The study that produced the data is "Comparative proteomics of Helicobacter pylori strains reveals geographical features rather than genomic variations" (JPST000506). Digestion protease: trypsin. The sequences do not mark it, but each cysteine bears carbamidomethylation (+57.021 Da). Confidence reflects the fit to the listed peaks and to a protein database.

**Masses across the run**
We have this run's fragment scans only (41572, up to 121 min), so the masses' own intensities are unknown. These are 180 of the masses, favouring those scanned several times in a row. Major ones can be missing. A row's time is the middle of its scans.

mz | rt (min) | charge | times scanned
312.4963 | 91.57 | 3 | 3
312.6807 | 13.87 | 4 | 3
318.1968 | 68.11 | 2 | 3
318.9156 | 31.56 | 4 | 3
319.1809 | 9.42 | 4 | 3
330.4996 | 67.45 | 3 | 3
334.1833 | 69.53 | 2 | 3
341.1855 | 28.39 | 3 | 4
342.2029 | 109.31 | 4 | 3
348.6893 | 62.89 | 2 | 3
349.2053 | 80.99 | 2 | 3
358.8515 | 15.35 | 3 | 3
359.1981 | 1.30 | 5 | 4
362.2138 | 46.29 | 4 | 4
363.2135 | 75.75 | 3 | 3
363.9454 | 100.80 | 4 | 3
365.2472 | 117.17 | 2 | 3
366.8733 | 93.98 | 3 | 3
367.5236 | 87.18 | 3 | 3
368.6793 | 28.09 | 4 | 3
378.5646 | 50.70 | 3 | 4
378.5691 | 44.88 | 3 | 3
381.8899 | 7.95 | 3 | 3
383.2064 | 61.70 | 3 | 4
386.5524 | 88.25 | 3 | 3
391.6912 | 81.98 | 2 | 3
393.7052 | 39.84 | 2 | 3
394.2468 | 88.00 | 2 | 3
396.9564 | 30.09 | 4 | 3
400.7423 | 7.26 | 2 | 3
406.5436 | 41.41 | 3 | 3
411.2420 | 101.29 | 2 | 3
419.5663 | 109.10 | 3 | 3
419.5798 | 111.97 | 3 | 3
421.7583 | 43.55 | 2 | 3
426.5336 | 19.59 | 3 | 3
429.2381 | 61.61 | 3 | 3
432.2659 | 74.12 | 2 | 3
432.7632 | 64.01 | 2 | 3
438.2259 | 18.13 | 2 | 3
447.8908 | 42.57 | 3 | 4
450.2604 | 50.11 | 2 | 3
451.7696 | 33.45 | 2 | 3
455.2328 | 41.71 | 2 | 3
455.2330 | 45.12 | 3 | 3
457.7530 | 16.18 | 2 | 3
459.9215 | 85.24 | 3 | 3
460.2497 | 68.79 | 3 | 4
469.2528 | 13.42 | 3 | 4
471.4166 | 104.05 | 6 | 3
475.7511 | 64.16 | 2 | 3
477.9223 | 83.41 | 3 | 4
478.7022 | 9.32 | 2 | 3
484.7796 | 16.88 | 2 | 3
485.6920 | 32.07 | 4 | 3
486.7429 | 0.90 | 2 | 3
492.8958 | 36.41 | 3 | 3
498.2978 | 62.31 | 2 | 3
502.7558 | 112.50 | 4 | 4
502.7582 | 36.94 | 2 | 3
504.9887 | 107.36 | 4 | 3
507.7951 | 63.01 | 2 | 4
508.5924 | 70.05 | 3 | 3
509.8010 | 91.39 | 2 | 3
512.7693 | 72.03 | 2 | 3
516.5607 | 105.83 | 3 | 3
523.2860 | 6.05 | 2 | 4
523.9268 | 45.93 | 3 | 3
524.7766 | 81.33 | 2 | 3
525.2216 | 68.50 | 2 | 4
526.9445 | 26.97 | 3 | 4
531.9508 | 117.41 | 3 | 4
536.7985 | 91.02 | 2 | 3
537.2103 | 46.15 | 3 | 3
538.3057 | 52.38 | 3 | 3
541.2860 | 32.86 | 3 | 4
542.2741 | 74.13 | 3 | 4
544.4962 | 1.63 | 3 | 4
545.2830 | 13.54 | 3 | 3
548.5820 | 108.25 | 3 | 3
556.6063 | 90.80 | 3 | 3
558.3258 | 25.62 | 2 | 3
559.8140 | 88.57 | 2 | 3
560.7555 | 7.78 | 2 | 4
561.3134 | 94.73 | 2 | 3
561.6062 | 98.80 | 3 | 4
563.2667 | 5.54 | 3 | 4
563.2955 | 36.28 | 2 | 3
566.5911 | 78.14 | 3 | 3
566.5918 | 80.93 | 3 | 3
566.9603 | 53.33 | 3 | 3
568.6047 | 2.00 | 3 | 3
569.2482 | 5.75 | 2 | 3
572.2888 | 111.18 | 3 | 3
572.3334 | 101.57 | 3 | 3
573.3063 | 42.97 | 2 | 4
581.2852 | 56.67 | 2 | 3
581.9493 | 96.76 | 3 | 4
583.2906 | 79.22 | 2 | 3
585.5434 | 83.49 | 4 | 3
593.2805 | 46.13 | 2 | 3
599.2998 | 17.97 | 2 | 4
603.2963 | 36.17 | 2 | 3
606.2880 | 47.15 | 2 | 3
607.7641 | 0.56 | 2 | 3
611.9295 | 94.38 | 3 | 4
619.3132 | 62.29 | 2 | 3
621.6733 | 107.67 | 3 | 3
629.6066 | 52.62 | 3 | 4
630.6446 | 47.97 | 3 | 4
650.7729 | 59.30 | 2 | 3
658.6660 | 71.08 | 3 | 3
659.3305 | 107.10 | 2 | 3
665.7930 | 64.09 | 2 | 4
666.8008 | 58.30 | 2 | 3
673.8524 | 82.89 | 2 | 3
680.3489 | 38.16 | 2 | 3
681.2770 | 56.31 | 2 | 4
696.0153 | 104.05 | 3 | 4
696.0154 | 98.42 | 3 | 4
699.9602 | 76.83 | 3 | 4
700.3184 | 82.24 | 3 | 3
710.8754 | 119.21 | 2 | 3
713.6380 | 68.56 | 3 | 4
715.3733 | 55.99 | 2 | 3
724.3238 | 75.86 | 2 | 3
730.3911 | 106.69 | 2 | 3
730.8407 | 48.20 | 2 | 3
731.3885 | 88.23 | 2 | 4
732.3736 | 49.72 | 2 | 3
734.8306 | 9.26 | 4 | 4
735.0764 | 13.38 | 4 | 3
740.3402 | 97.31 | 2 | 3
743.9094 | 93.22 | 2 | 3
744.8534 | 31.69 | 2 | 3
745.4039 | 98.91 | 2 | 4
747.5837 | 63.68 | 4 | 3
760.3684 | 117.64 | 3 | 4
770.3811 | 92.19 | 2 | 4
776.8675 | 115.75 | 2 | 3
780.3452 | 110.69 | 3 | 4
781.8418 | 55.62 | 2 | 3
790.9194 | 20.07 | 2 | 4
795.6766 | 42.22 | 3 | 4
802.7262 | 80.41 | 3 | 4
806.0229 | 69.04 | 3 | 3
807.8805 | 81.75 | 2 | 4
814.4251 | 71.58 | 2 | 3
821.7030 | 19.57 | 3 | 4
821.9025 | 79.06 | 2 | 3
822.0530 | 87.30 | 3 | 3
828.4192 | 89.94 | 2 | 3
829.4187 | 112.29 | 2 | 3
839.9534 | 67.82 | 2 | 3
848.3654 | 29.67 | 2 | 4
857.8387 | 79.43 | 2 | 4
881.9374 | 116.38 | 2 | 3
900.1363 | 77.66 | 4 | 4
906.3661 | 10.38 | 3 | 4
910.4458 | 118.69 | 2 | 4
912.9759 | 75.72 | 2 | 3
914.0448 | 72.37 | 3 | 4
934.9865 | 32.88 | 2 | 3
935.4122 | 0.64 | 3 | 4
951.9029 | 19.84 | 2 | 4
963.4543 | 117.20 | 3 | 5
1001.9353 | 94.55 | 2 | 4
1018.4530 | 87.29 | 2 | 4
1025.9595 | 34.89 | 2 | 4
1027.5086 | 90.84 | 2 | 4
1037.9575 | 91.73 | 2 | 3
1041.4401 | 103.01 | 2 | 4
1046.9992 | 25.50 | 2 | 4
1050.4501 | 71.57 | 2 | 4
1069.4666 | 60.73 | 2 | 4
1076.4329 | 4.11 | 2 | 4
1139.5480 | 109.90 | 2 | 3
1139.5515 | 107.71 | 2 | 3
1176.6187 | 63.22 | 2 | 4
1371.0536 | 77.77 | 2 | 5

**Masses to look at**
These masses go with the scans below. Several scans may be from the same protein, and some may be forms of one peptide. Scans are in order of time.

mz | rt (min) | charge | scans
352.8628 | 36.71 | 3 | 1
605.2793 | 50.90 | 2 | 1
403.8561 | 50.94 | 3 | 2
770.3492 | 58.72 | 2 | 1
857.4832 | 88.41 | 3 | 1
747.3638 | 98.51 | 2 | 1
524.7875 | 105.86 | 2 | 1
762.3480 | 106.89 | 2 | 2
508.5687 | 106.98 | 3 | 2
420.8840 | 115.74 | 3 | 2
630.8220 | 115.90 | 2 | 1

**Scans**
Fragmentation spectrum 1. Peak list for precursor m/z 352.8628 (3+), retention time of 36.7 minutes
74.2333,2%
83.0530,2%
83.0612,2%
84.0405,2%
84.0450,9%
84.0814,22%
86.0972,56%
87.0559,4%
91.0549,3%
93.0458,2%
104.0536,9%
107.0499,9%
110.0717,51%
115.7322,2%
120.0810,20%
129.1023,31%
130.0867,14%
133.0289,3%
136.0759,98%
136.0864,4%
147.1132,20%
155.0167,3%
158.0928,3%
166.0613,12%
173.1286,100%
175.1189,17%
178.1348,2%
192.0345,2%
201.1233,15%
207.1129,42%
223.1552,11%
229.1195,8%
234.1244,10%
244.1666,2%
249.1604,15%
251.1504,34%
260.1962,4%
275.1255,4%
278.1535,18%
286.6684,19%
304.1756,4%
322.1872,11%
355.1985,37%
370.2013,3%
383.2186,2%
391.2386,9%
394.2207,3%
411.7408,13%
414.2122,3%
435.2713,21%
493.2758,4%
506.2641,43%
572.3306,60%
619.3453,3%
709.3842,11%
Proposed peptides: {"AYLHHLFR": "99%"}
Protein: Queuine tRNA-ribosyltransferase (tgt, O08314)
Assignments: imm L/I = 86.0972 | imm H = 110.0717 | imm F = 120.0810 | imm Y = 136.0759 | y1-NH3 = 158.0928 | y1 = 175.1189 | a2 = 207.1129 | internal LH-CO = 223.1552 | b4-H2O++ = 234.1244 | internal LH = 251.1504 | internal HH = 275.1255 | y4-NH3++ = 278.1535 | y4++ = 286.6684 | y2-H2O = 304.1756 | y2 = 322.1872 | y5++ = 355.1985 | y6++ = 411.7408 | internal YLH = 414.2122 | y3 = 435.2713 | y7++ = 493.2758 | y4 = 572.3306 | y5 = 709.3842

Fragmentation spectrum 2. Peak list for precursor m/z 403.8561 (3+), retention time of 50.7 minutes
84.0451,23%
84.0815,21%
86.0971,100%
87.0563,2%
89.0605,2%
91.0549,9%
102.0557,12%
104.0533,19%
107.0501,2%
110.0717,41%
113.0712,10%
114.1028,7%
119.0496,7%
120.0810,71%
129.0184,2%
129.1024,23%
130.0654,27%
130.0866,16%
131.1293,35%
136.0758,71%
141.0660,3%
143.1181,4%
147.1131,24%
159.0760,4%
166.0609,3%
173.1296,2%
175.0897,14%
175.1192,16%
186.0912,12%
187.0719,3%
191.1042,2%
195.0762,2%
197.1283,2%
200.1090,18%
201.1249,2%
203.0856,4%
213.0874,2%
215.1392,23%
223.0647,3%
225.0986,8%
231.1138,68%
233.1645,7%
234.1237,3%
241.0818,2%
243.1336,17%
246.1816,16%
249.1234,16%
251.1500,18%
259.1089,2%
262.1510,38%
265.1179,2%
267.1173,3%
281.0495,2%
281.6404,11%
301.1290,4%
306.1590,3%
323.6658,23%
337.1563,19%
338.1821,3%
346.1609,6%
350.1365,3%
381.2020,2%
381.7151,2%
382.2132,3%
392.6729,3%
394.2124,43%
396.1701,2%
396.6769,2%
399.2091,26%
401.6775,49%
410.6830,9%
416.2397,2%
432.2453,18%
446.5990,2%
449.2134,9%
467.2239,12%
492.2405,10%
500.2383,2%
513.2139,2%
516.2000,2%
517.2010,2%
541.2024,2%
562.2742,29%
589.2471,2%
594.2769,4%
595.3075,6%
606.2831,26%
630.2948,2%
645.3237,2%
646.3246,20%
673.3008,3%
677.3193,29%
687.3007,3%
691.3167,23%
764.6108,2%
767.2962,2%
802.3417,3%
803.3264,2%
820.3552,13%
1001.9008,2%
Proposed peptides: {"EFLEEYHSR": "99%"}
Protein: a variant or close relative of Queuine tRNA-ribosyltransferase (tgt, O08314)
Assignments: imm E-H2O = 84.0451 | imm L/I = 86.0971 | a1 = 102.0557 | imm H = 110.0717 | imm F = 120.0810 | imm Y = 136.0758 | y1 = 175.1192 | y3-H2O++ = 191.1042 | y3++ = 200.1090 | internal LE-CO = 215.1392 | internal HS = 225.0986 | internal LE = 243.1336 | a2 = 249.1234 | b2-H2O = 259.1089 | y2 = 262.1510 | y4++ = 281.6404 | internal YH = 301.1290 | y5-H2O++ = 337.1563 | y5++ = 346.1609 | y3-H2O = 381.2020 | y3 = 399.2091 | y6-H2O++ = 401.6775 | y6++ = 410.6830 | y7++ = 467.2239 | internal EYHS = 517.2010 | y4 = 562.2742 | y5-H2O = 673.3008 | y5 = 691.3167 | y6-H2O = 802.3417 | y6-NH3 = 803.3264 | y6 = 820.3552

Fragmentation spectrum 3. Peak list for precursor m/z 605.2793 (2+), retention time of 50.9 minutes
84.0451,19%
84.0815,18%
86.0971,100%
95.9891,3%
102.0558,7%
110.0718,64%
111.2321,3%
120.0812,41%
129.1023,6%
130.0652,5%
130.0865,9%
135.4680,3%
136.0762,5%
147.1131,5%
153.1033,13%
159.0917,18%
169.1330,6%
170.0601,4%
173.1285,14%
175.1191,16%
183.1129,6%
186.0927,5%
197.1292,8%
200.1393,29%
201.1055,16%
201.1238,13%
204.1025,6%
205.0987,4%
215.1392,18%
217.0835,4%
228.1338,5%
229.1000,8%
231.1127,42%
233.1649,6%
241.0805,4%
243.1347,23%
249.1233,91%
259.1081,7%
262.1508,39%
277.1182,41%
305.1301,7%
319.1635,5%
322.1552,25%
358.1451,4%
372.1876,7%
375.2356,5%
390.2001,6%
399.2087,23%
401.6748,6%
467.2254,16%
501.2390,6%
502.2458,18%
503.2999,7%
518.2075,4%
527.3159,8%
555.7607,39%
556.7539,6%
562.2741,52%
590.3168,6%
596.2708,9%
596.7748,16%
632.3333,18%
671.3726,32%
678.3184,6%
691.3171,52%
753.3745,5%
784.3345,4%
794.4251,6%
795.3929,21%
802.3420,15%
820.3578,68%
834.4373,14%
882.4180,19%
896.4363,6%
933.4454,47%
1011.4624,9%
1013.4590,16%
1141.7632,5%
The same neutral mass as scan 2, at another charge and at about the same time. Shared peaks include scan 2's y1, y2, y3, y4, y5, y6 and y7++.
Proposed peptides: {"EFLEEYHSR": "99%"}
Protein: a variant or close relative of Queuine tRNA-ribosyltransferase (tgt, O08314)
Assignments: imm E-H2O = 84.0451 | imm L/I = 86.0971 | a1 = 102.0558 | imm H = 110.0718 | imm F = 120.0812 | imm Y = 136.0762 | y1 = 175.1191 | internal LE-CO = 215.1392 | internal LE = 243.1347 | a2 = 249.1233 | b2-H2O = 259.1081 | y2 = 262.1508 | b2 = 277.1182 | b3-H2O = 372.1876 | b3 = 390.2001 | y3 = 399.2087 | y6-H2O++ = 401.6748 | y7++ = 467.2254 | b4-H2O = 501.2390 | y4 = 562.2741 | precursor-H2O++ = 596.2708 | y5 = 691.3171 | y6-H2O = 802.3420 | y6 = 820.3578 | y7 = 933.4454

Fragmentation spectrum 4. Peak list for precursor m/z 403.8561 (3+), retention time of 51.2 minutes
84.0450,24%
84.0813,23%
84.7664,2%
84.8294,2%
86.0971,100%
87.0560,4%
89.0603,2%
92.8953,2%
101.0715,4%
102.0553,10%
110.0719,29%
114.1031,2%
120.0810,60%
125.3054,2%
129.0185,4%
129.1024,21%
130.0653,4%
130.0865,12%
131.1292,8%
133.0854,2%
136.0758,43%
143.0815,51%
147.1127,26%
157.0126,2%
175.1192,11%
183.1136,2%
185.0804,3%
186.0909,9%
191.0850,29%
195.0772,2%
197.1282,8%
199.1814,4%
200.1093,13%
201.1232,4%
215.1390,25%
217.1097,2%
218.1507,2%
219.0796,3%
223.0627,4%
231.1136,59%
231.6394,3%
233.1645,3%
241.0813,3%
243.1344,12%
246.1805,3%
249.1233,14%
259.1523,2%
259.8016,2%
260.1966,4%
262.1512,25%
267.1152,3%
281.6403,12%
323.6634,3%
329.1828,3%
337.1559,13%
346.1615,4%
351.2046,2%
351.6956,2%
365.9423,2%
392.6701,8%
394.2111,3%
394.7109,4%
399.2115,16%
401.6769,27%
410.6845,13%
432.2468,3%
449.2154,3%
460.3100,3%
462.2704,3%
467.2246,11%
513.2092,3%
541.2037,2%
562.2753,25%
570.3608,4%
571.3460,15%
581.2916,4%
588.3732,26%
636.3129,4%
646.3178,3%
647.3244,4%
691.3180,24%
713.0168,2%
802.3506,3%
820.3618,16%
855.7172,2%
The same precursor as scan 2. Shared peaks include that scan's y3++, y4, y4++, y5, y5++, y6, y6++ and y7++.
Proposed peptides: {"EFLEEYHSR": "99%"}
Protein: a variant or close relative of Queuine tRNA-ribosyltransferase (tgt, O08314)
Assignments: imm E-H2O = 84.0450 | imm L/I = 86.0971 | a1 = 102.0553 | imm H = 110.0719 | imm F = 120.0810 | imm Y = 136.0758 | y1 = 175.1192 | y3++ = 200.1093 | internal LE-CO = 215.1390 | internal LE = 243.1344 | a2 = 249.1233 | y2 = 262.1512 | y4++ = 281.6403 | y5-H2O++ = 337.1559 | y5++ = 346.1615 | y3 = 399.2115 | y6-H2O++ = 401.6769 | y6++ = 410.6845 | y7++ = 467.2246 | y4 = 562.2753 | y5 = 691.3180 | y6-H2O = 802.3506 | y6 = 820.3618

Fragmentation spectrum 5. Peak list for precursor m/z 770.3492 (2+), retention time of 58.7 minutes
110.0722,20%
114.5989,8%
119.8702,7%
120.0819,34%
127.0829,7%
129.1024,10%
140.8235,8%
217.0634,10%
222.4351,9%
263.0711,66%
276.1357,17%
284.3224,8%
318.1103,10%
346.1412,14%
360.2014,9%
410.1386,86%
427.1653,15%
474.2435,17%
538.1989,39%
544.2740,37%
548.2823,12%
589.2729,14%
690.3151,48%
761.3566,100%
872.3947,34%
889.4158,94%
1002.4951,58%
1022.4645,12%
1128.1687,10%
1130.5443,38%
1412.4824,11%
Proposed peptides: {"M(ox)DFQLQATDNNAR": "99%"}
Protein: Queuine tRNA-ribosyltransferase (tgt, O08314)
Assignments: imm F = 120.0819 | b2 = 263.0711 | internal FQ = 276.1357 | b3-CH4SO = 346.1412 | y3 = 360.2014 | b3 = 410.1386 | y4 = 474.2435 | b4 = 538.1989 | y5 = 589.2729 | y6 = 690.3151 | y7 = 761.3566 | y8-NH3 = 872.3947 | y8 = 889.4158 | y9 = 1002.4951 | y10 = 1130.5443

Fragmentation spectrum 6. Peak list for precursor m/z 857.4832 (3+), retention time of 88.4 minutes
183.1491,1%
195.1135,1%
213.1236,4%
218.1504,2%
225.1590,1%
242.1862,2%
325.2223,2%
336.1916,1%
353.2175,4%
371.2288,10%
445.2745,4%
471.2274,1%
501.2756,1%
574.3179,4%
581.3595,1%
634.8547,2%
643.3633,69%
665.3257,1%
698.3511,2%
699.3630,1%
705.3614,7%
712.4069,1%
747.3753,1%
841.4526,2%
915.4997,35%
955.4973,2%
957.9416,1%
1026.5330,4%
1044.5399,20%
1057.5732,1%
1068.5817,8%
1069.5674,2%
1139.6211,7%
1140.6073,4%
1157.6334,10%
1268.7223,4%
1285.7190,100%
Proposed peptides: unknown

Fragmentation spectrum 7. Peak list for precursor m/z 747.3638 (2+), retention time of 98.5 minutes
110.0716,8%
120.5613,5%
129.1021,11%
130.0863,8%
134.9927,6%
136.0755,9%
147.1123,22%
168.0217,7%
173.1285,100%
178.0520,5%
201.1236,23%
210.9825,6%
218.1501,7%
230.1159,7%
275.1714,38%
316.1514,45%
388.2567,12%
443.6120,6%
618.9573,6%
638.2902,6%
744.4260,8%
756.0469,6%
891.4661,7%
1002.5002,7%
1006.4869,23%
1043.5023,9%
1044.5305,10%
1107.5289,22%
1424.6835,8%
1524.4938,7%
Proposed peptides: {"SLDATDM(ox)QDILGAK": "99%"}
Protein: a variant or close relative of Queuine tRNA-ribosyltransferase (tgt, O08314)
Assignments: y1-H2O = 129.1021 | y1-NH3 = 130.0863 | y1 = 147.1123 | a2 = 173.1285 | b2 = 201.1236 | y2 = 218.1501 | y3 = 275.1714 | b3 = 316.1514 | y4 = 388.2567 | y7 = 744.4260 | y8 = 891.4661 | y9 = 1006.4869 | y10 = 1107.5289

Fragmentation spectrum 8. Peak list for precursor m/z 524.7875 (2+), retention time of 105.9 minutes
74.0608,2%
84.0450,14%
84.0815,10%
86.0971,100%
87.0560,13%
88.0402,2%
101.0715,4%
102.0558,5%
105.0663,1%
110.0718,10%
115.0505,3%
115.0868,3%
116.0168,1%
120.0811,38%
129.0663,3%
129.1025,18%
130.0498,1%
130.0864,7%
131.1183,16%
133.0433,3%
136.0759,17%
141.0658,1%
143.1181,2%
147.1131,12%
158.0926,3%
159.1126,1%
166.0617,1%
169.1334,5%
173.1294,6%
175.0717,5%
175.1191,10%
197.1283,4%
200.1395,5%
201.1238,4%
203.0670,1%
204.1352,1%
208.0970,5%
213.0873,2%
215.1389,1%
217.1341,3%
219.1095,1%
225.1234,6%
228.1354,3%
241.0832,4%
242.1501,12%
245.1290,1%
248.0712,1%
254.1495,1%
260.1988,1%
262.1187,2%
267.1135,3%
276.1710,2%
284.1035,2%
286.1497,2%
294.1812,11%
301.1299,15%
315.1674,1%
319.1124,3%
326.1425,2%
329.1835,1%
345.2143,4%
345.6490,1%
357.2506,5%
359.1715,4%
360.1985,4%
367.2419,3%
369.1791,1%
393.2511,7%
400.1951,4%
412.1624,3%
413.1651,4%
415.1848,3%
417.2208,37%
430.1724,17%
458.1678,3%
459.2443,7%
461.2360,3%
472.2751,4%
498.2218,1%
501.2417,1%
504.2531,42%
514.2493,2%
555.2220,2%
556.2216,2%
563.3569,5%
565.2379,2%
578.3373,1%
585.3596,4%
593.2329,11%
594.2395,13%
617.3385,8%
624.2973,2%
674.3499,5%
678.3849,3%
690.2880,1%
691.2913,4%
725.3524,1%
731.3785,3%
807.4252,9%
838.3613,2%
Proposed peptides: {"LQEDGIVFK": "99%"}
Protein: Queuine tRNA-ribosyltransferase (tgt, O08314)
Assignments: imm E-H2O = 84.0450 | imm K-NH3 = 84.0815 | imm L/I = 86.0971 | imm D = 88.0402 | imm Q = 101.0715 | imm E = 102.0558 | imm F = 120.0811 | y1-H2O = 129.1025 | y1-NH3 = 130.0864 | y1 = 147.1131 | b2-NH3 = 225.1234 | b2 = 242.1501 | y2-H2O = 276.1710 | y2 = 294.1812 | y3 = 393.2511 | internal EDGI = 415.1848 | y8-H2O++ = 459.2443 | y5 = 563.3569 | y6 = 678.3849 | y7 = 807.4252
Likely also present: YHEYPFNLSGGQR/3 at m/z 523.25, with y1 = 175.1191 | b2 = 301.1299 | y3 = 360.1985 | y4 = 417.2208 | b3 = 430.1724 | y5 = 504.2531 | b4 = 593.2329 | y6 = 617.3385 | b5 = 690.2880 | y7 = 731.3785

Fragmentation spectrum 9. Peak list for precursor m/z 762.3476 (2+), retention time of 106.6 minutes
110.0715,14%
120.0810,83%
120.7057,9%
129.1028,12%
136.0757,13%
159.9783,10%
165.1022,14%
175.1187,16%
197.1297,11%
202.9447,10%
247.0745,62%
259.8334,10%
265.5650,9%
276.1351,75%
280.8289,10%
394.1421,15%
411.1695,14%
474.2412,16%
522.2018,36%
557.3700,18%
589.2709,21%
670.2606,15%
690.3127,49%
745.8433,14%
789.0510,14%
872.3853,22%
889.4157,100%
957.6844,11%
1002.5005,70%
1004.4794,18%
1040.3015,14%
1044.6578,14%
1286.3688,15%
Relative to scan 5, this peptide measures about 16.00 Da lighter. The peaks in common include that scan's y4, y5, y6, y8 and y9. Shifted by that mass: that scan's b2 to 247.0745, b3 to 394.1421, b4 to 522.2018.
Proposed peptides: {"MDFQLQATDNNAR": "99%"}
Protein: Queuine tRNA-ribosyltransferase (tgt, O08314)
Assignments: imm F = 120.0810 | y1 = 175.1187 | b2 = 247.0745 | internal FQ = 276.1351 | b3 = 394.1421 | y4 = 474.2412 | b4 = 522.2018 | y5 = 589.2709 | y6 = 690.3127 | y8-NH3 = 872.3853 | y8 = 889.4157 | y9 = 1002.5005

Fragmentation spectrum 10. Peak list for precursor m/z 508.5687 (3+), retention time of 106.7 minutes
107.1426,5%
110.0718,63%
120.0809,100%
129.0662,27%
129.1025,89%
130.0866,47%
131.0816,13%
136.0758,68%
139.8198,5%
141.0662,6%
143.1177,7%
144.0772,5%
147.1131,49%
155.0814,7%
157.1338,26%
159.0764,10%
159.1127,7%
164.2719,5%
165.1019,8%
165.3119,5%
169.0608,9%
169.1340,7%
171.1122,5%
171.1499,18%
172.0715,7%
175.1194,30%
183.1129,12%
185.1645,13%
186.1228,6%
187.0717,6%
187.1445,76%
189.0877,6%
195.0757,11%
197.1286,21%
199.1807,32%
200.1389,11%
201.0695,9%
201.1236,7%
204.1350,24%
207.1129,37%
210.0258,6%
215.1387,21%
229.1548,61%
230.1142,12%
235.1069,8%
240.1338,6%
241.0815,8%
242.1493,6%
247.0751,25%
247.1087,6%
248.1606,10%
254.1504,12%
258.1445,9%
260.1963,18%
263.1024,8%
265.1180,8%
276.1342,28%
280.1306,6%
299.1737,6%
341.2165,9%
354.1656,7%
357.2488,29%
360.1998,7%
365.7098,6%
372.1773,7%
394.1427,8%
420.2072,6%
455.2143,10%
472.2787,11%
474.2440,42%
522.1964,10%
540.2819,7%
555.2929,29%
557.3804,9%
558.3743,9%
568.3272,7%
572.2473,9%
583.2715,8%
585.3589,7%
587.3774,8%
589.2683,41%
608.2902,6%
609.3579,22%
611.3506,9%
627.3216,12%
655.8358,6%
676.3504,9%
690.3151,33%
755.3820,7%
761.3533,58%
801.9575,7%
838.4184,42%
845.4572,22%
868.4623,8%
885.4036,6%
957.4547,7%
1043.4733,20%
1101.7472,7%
The same neutral mass as scan 9, at another charge and at about the same time. Shared peaks include that scan's b2, b3, b4, y1, y4, y5 and y6.
Proposed peptides: {"MDFQLQATDNNAR": "99%"}
Protein: Queuine tRNA-ribosyltransferase (tgt, O08314)
Assignments: imm F = 120.0809 | y1 = 175.1194 | b2 = 247.0751 | y3 = 360.1998 | y7-H2O++ = 372.1773 | b3 = 394.1427 | y4 = 474.2440 | b4 = 522.1964 | y5-NH3 = 572.2473 | y5 = 589.2683 | y6 = 690.3151 | y7 = 761.3533

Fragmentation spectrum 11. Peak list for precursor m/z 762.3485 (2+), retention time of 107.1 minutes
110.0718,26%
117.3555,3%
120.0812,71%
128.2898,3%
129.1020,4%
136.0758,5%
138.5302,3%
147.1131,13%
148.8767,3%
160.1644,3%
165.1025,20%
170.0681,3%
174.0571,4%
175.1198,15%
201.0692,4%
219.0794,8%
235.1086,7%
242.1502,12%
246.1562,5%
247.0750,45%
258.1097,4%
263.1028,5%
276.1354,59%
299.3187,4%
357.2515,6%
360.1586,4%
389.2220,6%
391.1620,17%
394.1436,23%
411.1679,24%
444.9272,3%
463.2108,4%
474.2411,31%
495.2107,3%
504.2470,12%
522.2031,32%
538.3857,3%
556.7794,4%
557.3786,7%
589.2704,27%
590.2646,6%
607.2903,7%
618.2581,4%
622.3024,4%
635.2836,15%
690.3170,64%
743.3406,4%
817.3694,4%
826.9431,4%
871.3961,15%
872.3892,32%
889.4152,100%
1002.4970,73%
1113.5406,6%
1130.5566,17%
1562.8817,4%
The same precursor as scan 9. Shared peaks include that scan's b3, b4, y1, y4, y5, y6, y8 and y9.
Proposed peptides: {"MDFQLQATDNNAR": "99%"}
Protein: Queuine tRNA-ribosyltransferase (tgt, O08314)
Assignments: imm F = 120.0812 | y1 = 175.1198 | a2 = 219.0794 | internal DF-CO = 235.1086 | internal QL = 242.1502 | y2 = 246.1562 | b2 = 247.0750 | internal DF = 263.1028 | internal FQ = 276.1354 | internal FQL = 389.2220 | internal DFQ = 391.1620 | b3 = 394.1436 | y4 = 474.2411 | internal DFQL = 504.2470 | b4 = 522.2031 | y10-H2O++ = 556.7794 | y5 = 589.2704 | a5 = 607.2903 | b5-NH3 = 618.2581 | b5 = 635.2836 | y6 = 690.3170 | y7-H2O = 743.3406 | y8-H2O = 871.3961 | y8-NH3 = 872.3892 | y8 = 889.4152 | y9 = 1002.4970 | y10 = 1130.5566

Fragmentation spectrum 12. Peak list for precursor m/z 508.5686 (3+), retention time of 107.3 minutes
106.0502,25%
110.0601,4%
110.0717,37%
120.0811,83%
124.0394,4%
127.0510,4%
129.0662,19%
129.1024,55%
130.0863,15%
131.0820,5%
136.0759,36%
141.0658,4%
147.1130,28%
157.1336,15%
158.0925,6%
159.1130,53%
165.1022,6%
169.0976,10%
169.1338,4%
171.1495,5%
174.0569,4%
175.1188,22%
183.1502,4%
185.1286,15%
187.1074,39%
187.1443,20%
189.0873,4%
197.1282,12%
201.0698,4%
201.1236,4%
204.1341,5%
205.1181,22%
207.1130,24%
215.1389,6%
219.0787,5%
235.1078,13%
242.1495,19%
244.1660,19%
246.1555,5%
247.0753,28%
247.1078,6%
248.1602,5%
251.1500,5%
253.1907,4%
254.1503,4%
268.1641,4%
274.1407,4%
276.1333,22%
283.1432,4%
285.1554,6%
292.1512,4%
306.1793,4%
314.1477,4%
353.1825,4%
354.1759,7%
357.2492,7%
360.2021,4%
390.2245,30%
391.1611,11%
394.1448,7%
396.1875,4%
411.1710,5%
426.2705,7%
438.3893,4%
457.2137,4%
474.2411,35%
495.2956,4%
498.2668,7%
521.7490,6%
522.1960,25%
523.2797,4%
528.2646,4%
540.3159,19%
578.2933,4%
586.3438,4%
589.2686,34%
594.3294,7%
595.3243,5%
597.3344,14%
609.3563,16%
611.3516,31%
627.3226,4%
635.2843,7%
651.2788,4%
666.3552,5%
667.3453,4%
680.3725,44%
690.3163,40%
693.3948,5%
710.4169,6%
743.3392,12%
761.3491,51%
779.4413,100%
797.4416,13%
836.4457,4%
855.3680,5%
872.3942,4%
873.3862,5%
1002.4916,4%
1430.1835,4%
Same precursor as scan 10. The peaks in common include that scan's b3, b4, y1, y3, y4, y5, y6 and y7.
Proposed peptides: {"MDFQLQATDNNAR": "99%"}
Protein: Queuine tRNA-ribosyltransferase (tgt, O08314)
Assignments: imm F = 120.0811 | y1-NH3 = 158.0925 | y1 = 175.1188 | a2 = 219.0787 | y2 = 246.1555 | b2 = 247.0753 | y3 = 360.2021 | internal DFQ = 391.1611 | b3 = 394.1448 | y4-NH3 = 457.2137 | y4 = 474.2411 | b4 = 522.1960 | y5 = 589.2686 | b5 = 635.2843 | y6 = 690.3163 | y7-H2O = 743.3392 | y7 = 761.3491 | y8-NH3 = 872.3942 | y9 = 1002.4916

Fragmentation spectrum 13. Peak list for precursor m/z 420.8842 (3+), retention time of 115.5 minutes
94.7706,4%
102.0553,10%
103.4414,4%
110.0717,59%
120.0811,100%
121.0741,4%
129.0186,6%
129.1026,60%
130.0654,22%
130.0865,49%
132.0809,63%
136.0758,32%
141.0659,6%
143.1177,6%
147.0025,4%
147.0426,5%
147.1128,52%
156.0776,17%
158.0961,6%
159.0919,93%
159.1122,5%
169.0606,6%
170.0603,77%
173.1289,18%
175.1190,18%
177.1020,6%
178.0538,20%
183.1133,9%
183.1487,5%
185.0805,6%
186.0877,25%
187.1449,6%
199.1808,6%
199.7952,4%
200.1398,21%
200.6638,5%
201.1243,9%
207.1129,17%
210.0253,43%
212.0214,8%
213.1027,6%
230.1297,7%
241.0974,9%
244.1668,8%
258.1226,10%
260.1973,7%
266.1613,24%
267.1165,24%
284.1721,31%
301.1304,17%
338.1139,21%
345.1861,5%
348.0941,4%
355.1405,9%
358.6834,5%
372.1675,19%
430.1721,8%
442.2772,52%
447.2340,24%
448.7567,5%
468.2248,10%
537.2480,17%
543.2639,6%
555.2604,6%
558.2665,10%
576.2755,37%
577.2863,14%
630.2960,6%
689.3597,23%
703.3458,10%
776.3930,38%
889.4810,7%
Proposed peptides: {"WANLSLEYHK": "99%"}
Protein: a variant or close relative of Queuine tRNA-ribosyltransferase (tgt, O08314)
Assignments: imm E = 102.0553 | imm H = 110.0717 | y1-H2O = 129.1026 | y1-NH3 = 130.0865 | imm Y = 136.0758 | y1 = 147.1128 | imm W = 159.0919 | a2 = 230.1297 | b2 = 258.1226 | y2-H2O = 266.1613 | y2 = 284.1721 | y5++ = 345.1861 | b3-NH3 = 355.1405 | b3 = 372.1675 | internal EYH = 430.1721 | y3 = 447.2340 | b4-NH3 = 468.2248 | b5-NH3 = 555.2604 | y4-H2O = 558.2665 | y4 = 576.2755 | y5 = 689.3597 | y6 = 776.3930 | y7 = 889.4810

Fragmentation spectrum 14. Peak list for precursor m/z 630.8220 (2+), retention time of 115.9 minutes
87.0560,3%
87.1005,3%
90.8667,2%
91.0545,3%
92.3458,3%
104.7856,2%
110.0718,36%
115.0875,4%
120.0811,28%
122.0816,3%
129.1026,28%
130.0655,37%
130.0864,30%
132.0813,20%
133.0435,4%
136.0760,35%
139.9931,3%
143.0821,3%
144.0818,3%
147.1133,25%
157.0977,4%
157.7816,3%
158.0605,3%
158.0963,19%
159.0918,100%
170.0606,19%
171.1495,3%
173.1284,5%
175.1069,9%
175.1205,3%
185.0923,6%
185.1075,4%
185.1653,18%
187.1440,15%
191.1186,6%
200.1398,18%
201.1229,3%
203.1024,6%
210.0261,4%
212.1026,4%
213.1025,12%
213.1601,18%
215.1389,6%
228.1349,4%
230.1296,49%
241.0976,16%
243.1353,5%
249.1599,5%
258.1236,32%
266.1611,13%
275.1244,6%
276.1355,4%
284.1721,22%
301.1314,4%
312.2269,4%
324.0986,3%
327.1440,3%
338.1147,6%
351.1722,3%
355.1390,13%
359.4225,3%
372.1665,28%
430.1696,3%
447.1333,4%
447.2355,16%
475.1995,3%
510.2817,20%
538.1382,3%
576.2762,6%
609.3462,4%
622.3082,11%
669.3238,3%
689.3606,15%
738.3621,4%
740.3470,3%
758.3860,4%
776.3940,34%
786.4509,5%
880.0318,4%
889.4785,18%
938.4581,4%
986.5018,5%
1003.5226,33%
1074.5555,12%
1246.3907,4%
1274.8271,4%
The same neutral mass as scan 13, in a different charge state and at about the same time. The peaks in common include that scan's b3, y1, y2, y3, y4, y5, y6 and y7.
Proposed peptides: {"WANLSLEYHK": "99%"}
Protein: a variant or close relative of Queuine tRNA-ribosyltransferase (tgt, O08314)
Assignments: imm N = 87.0560 | imm H = 110.0718 | y1-H2O = 129.1026 | y1-NH3 = 130.0864 | imm Y = 136.0760 | y1 = 147.1133 | imm W = 159.0918 | internal LS-CO = 173.1284 | internal NL-CO = 200.1398 | internal LS = 201.1229 | internal LE-CO = 215.1389 | internal NL = 228.1349 | a2 = 230.1296 | internal LE = 243.1353 | b2 = 258.1236 | y2-H2O = 266.1611 | y2 = 284.1721 | internal YH = 301.1314 | b3-NH3 = 355.1390 | b3 = 372.1665 | internal EYH = 430.1696 | y3 = 447.2355 | y4 = 576.2762 | precursor-NH3++ = 622.3082 | y5 = 689.3606 | y6-H2O = 758.3860 | y6 = 776.3940 | y7 = 889.4785 | y8-NH3 = 986.5018 | y8 = 1003.5226 | y9 = 1074.5555

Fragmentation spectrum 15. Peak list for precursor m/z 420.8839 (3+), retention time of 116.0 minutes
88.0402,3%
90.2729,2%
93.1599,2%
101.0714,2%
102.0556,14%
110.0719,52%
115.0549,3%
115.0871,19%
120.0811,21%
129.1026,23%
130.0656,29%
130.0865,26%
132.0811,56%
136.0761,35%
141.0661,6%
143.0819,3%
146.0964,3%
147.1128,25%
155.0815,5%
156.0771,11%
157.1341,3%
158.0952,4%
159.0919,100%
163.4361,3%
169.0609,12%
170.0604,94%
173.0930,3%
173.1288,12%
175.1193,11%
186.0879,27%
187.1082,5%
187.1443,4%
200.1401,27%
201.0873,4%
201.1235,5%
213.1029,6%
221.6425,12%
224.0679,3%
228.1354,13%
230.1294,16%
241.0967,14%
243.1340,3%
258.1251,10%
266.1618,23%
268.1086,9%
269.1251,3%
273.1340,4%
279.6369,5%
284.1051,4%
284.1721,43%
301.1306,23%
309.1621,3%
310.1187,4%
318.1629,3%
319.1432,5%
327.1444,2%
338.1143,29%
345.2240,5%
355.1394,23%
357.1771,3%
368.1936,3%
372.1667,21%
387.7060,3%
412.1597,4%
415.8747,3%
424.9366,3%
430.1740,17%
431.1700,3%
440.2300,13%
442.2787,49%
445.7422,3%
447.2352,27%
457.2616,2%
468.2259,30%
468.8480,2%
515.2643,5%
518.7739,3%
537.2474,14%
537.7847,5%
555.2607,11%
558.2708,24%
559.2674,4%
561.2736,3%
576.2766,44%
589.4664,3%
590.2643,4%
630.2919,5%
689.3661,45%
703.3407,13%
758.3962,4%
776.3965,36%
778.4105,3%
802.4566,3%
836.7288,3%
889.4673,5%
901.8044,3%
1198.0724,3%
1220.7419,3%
The same neutral mass as scan 14, in a different charge state and at about the same time. The peaks in common include scan 14's b3, y1, y2, y3, y4, y5, y6 and y7.
Proposed peptides: {"WANLSLEYHK": "99%"}
Protein: a variant or close relative of Queuine tRNA-ribosyltransferase (tgt, O08314)
Assignments: imm E = 102.0556 | imm H = 110.0719 | y1-H2O = 129.1026 | y1-NH3 = 130.0865 | imm Y = 136.0761 | y1 = 147.1128 | imm W = 159.0919 | internal LS-CO = 173.1288 | internal AN = 186.0879 | internal NL-CO = 200.1401 | internal LS = 201.1235 | internal NL = 228.1354 | a2 = 230.1294 | internal LE = 243.1340 | b2 = 258.1251 | y2-H2O = 266.1618 | internal YH-CO = 273.1340 | y4-H2O++ = 279.6369 | y2 = 284.1721 | internal YH = 301.1306 | b3-NH3 = 355.1394 | b3 = 372.1667 | internal EYH-H2O = 412.1597 | internal EYH = 430.1740 | y3 = 447.2352 | b4-NH3 = 468.2259 | y9++ = 537.7847 | b5-NH3 = 555.2607 | y4-H2O = 558.2708 | y4 = 576.2766 | y5 = 689.3661 | y6-H2O = 758.3962 | y6 = 776.3965 | y7 = 889.4673
Likely also present: KMGSEGLIPGLR/3 at m/z 419.90, with y1 = 175.1193 | y3 = 345.2240 | y4 = 442.2787 | b6 = 590.2643 | b7 = 703.3407

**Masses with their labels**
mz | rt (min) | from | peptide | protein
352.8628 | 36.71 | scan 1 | AYLHHLFR | tgt
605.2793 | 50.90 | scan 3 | EFLEEYHSR | a variant or close relative of tgt
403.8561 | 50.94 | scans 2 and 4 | EFLEEYHSR | a variant or close relative of tgt
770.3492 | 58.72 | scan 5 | M(ox)DFQLQATDNNAR | tgt
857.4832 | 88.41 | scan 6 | unlabelled | -
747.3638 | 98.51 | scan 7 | SLDATDM(ox)QDILGAK | a variant or close relative of tgt
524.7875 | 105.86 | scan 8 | LQEDGIVFK | tgt
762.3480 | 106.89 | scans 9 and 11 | MDFQLQATDNNAR | tgt
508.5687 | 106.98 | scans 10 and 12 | MDFQLQATDNNAR | tgt
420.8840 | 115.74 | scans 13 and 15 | WANLSLEYHK | a variant or close relative of tgt
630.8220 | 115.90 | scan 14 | WANLSLEYHK | a variant or close relative of tgt

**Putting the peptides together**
- Scans 1, 2, 3, 4, 5, 7, 8, 9, 10, 11, 12, 13, 14 and 15: 6 peptides of Queuine tRNA-ribosyltransferase (tgt, O08314) or of its close relatives.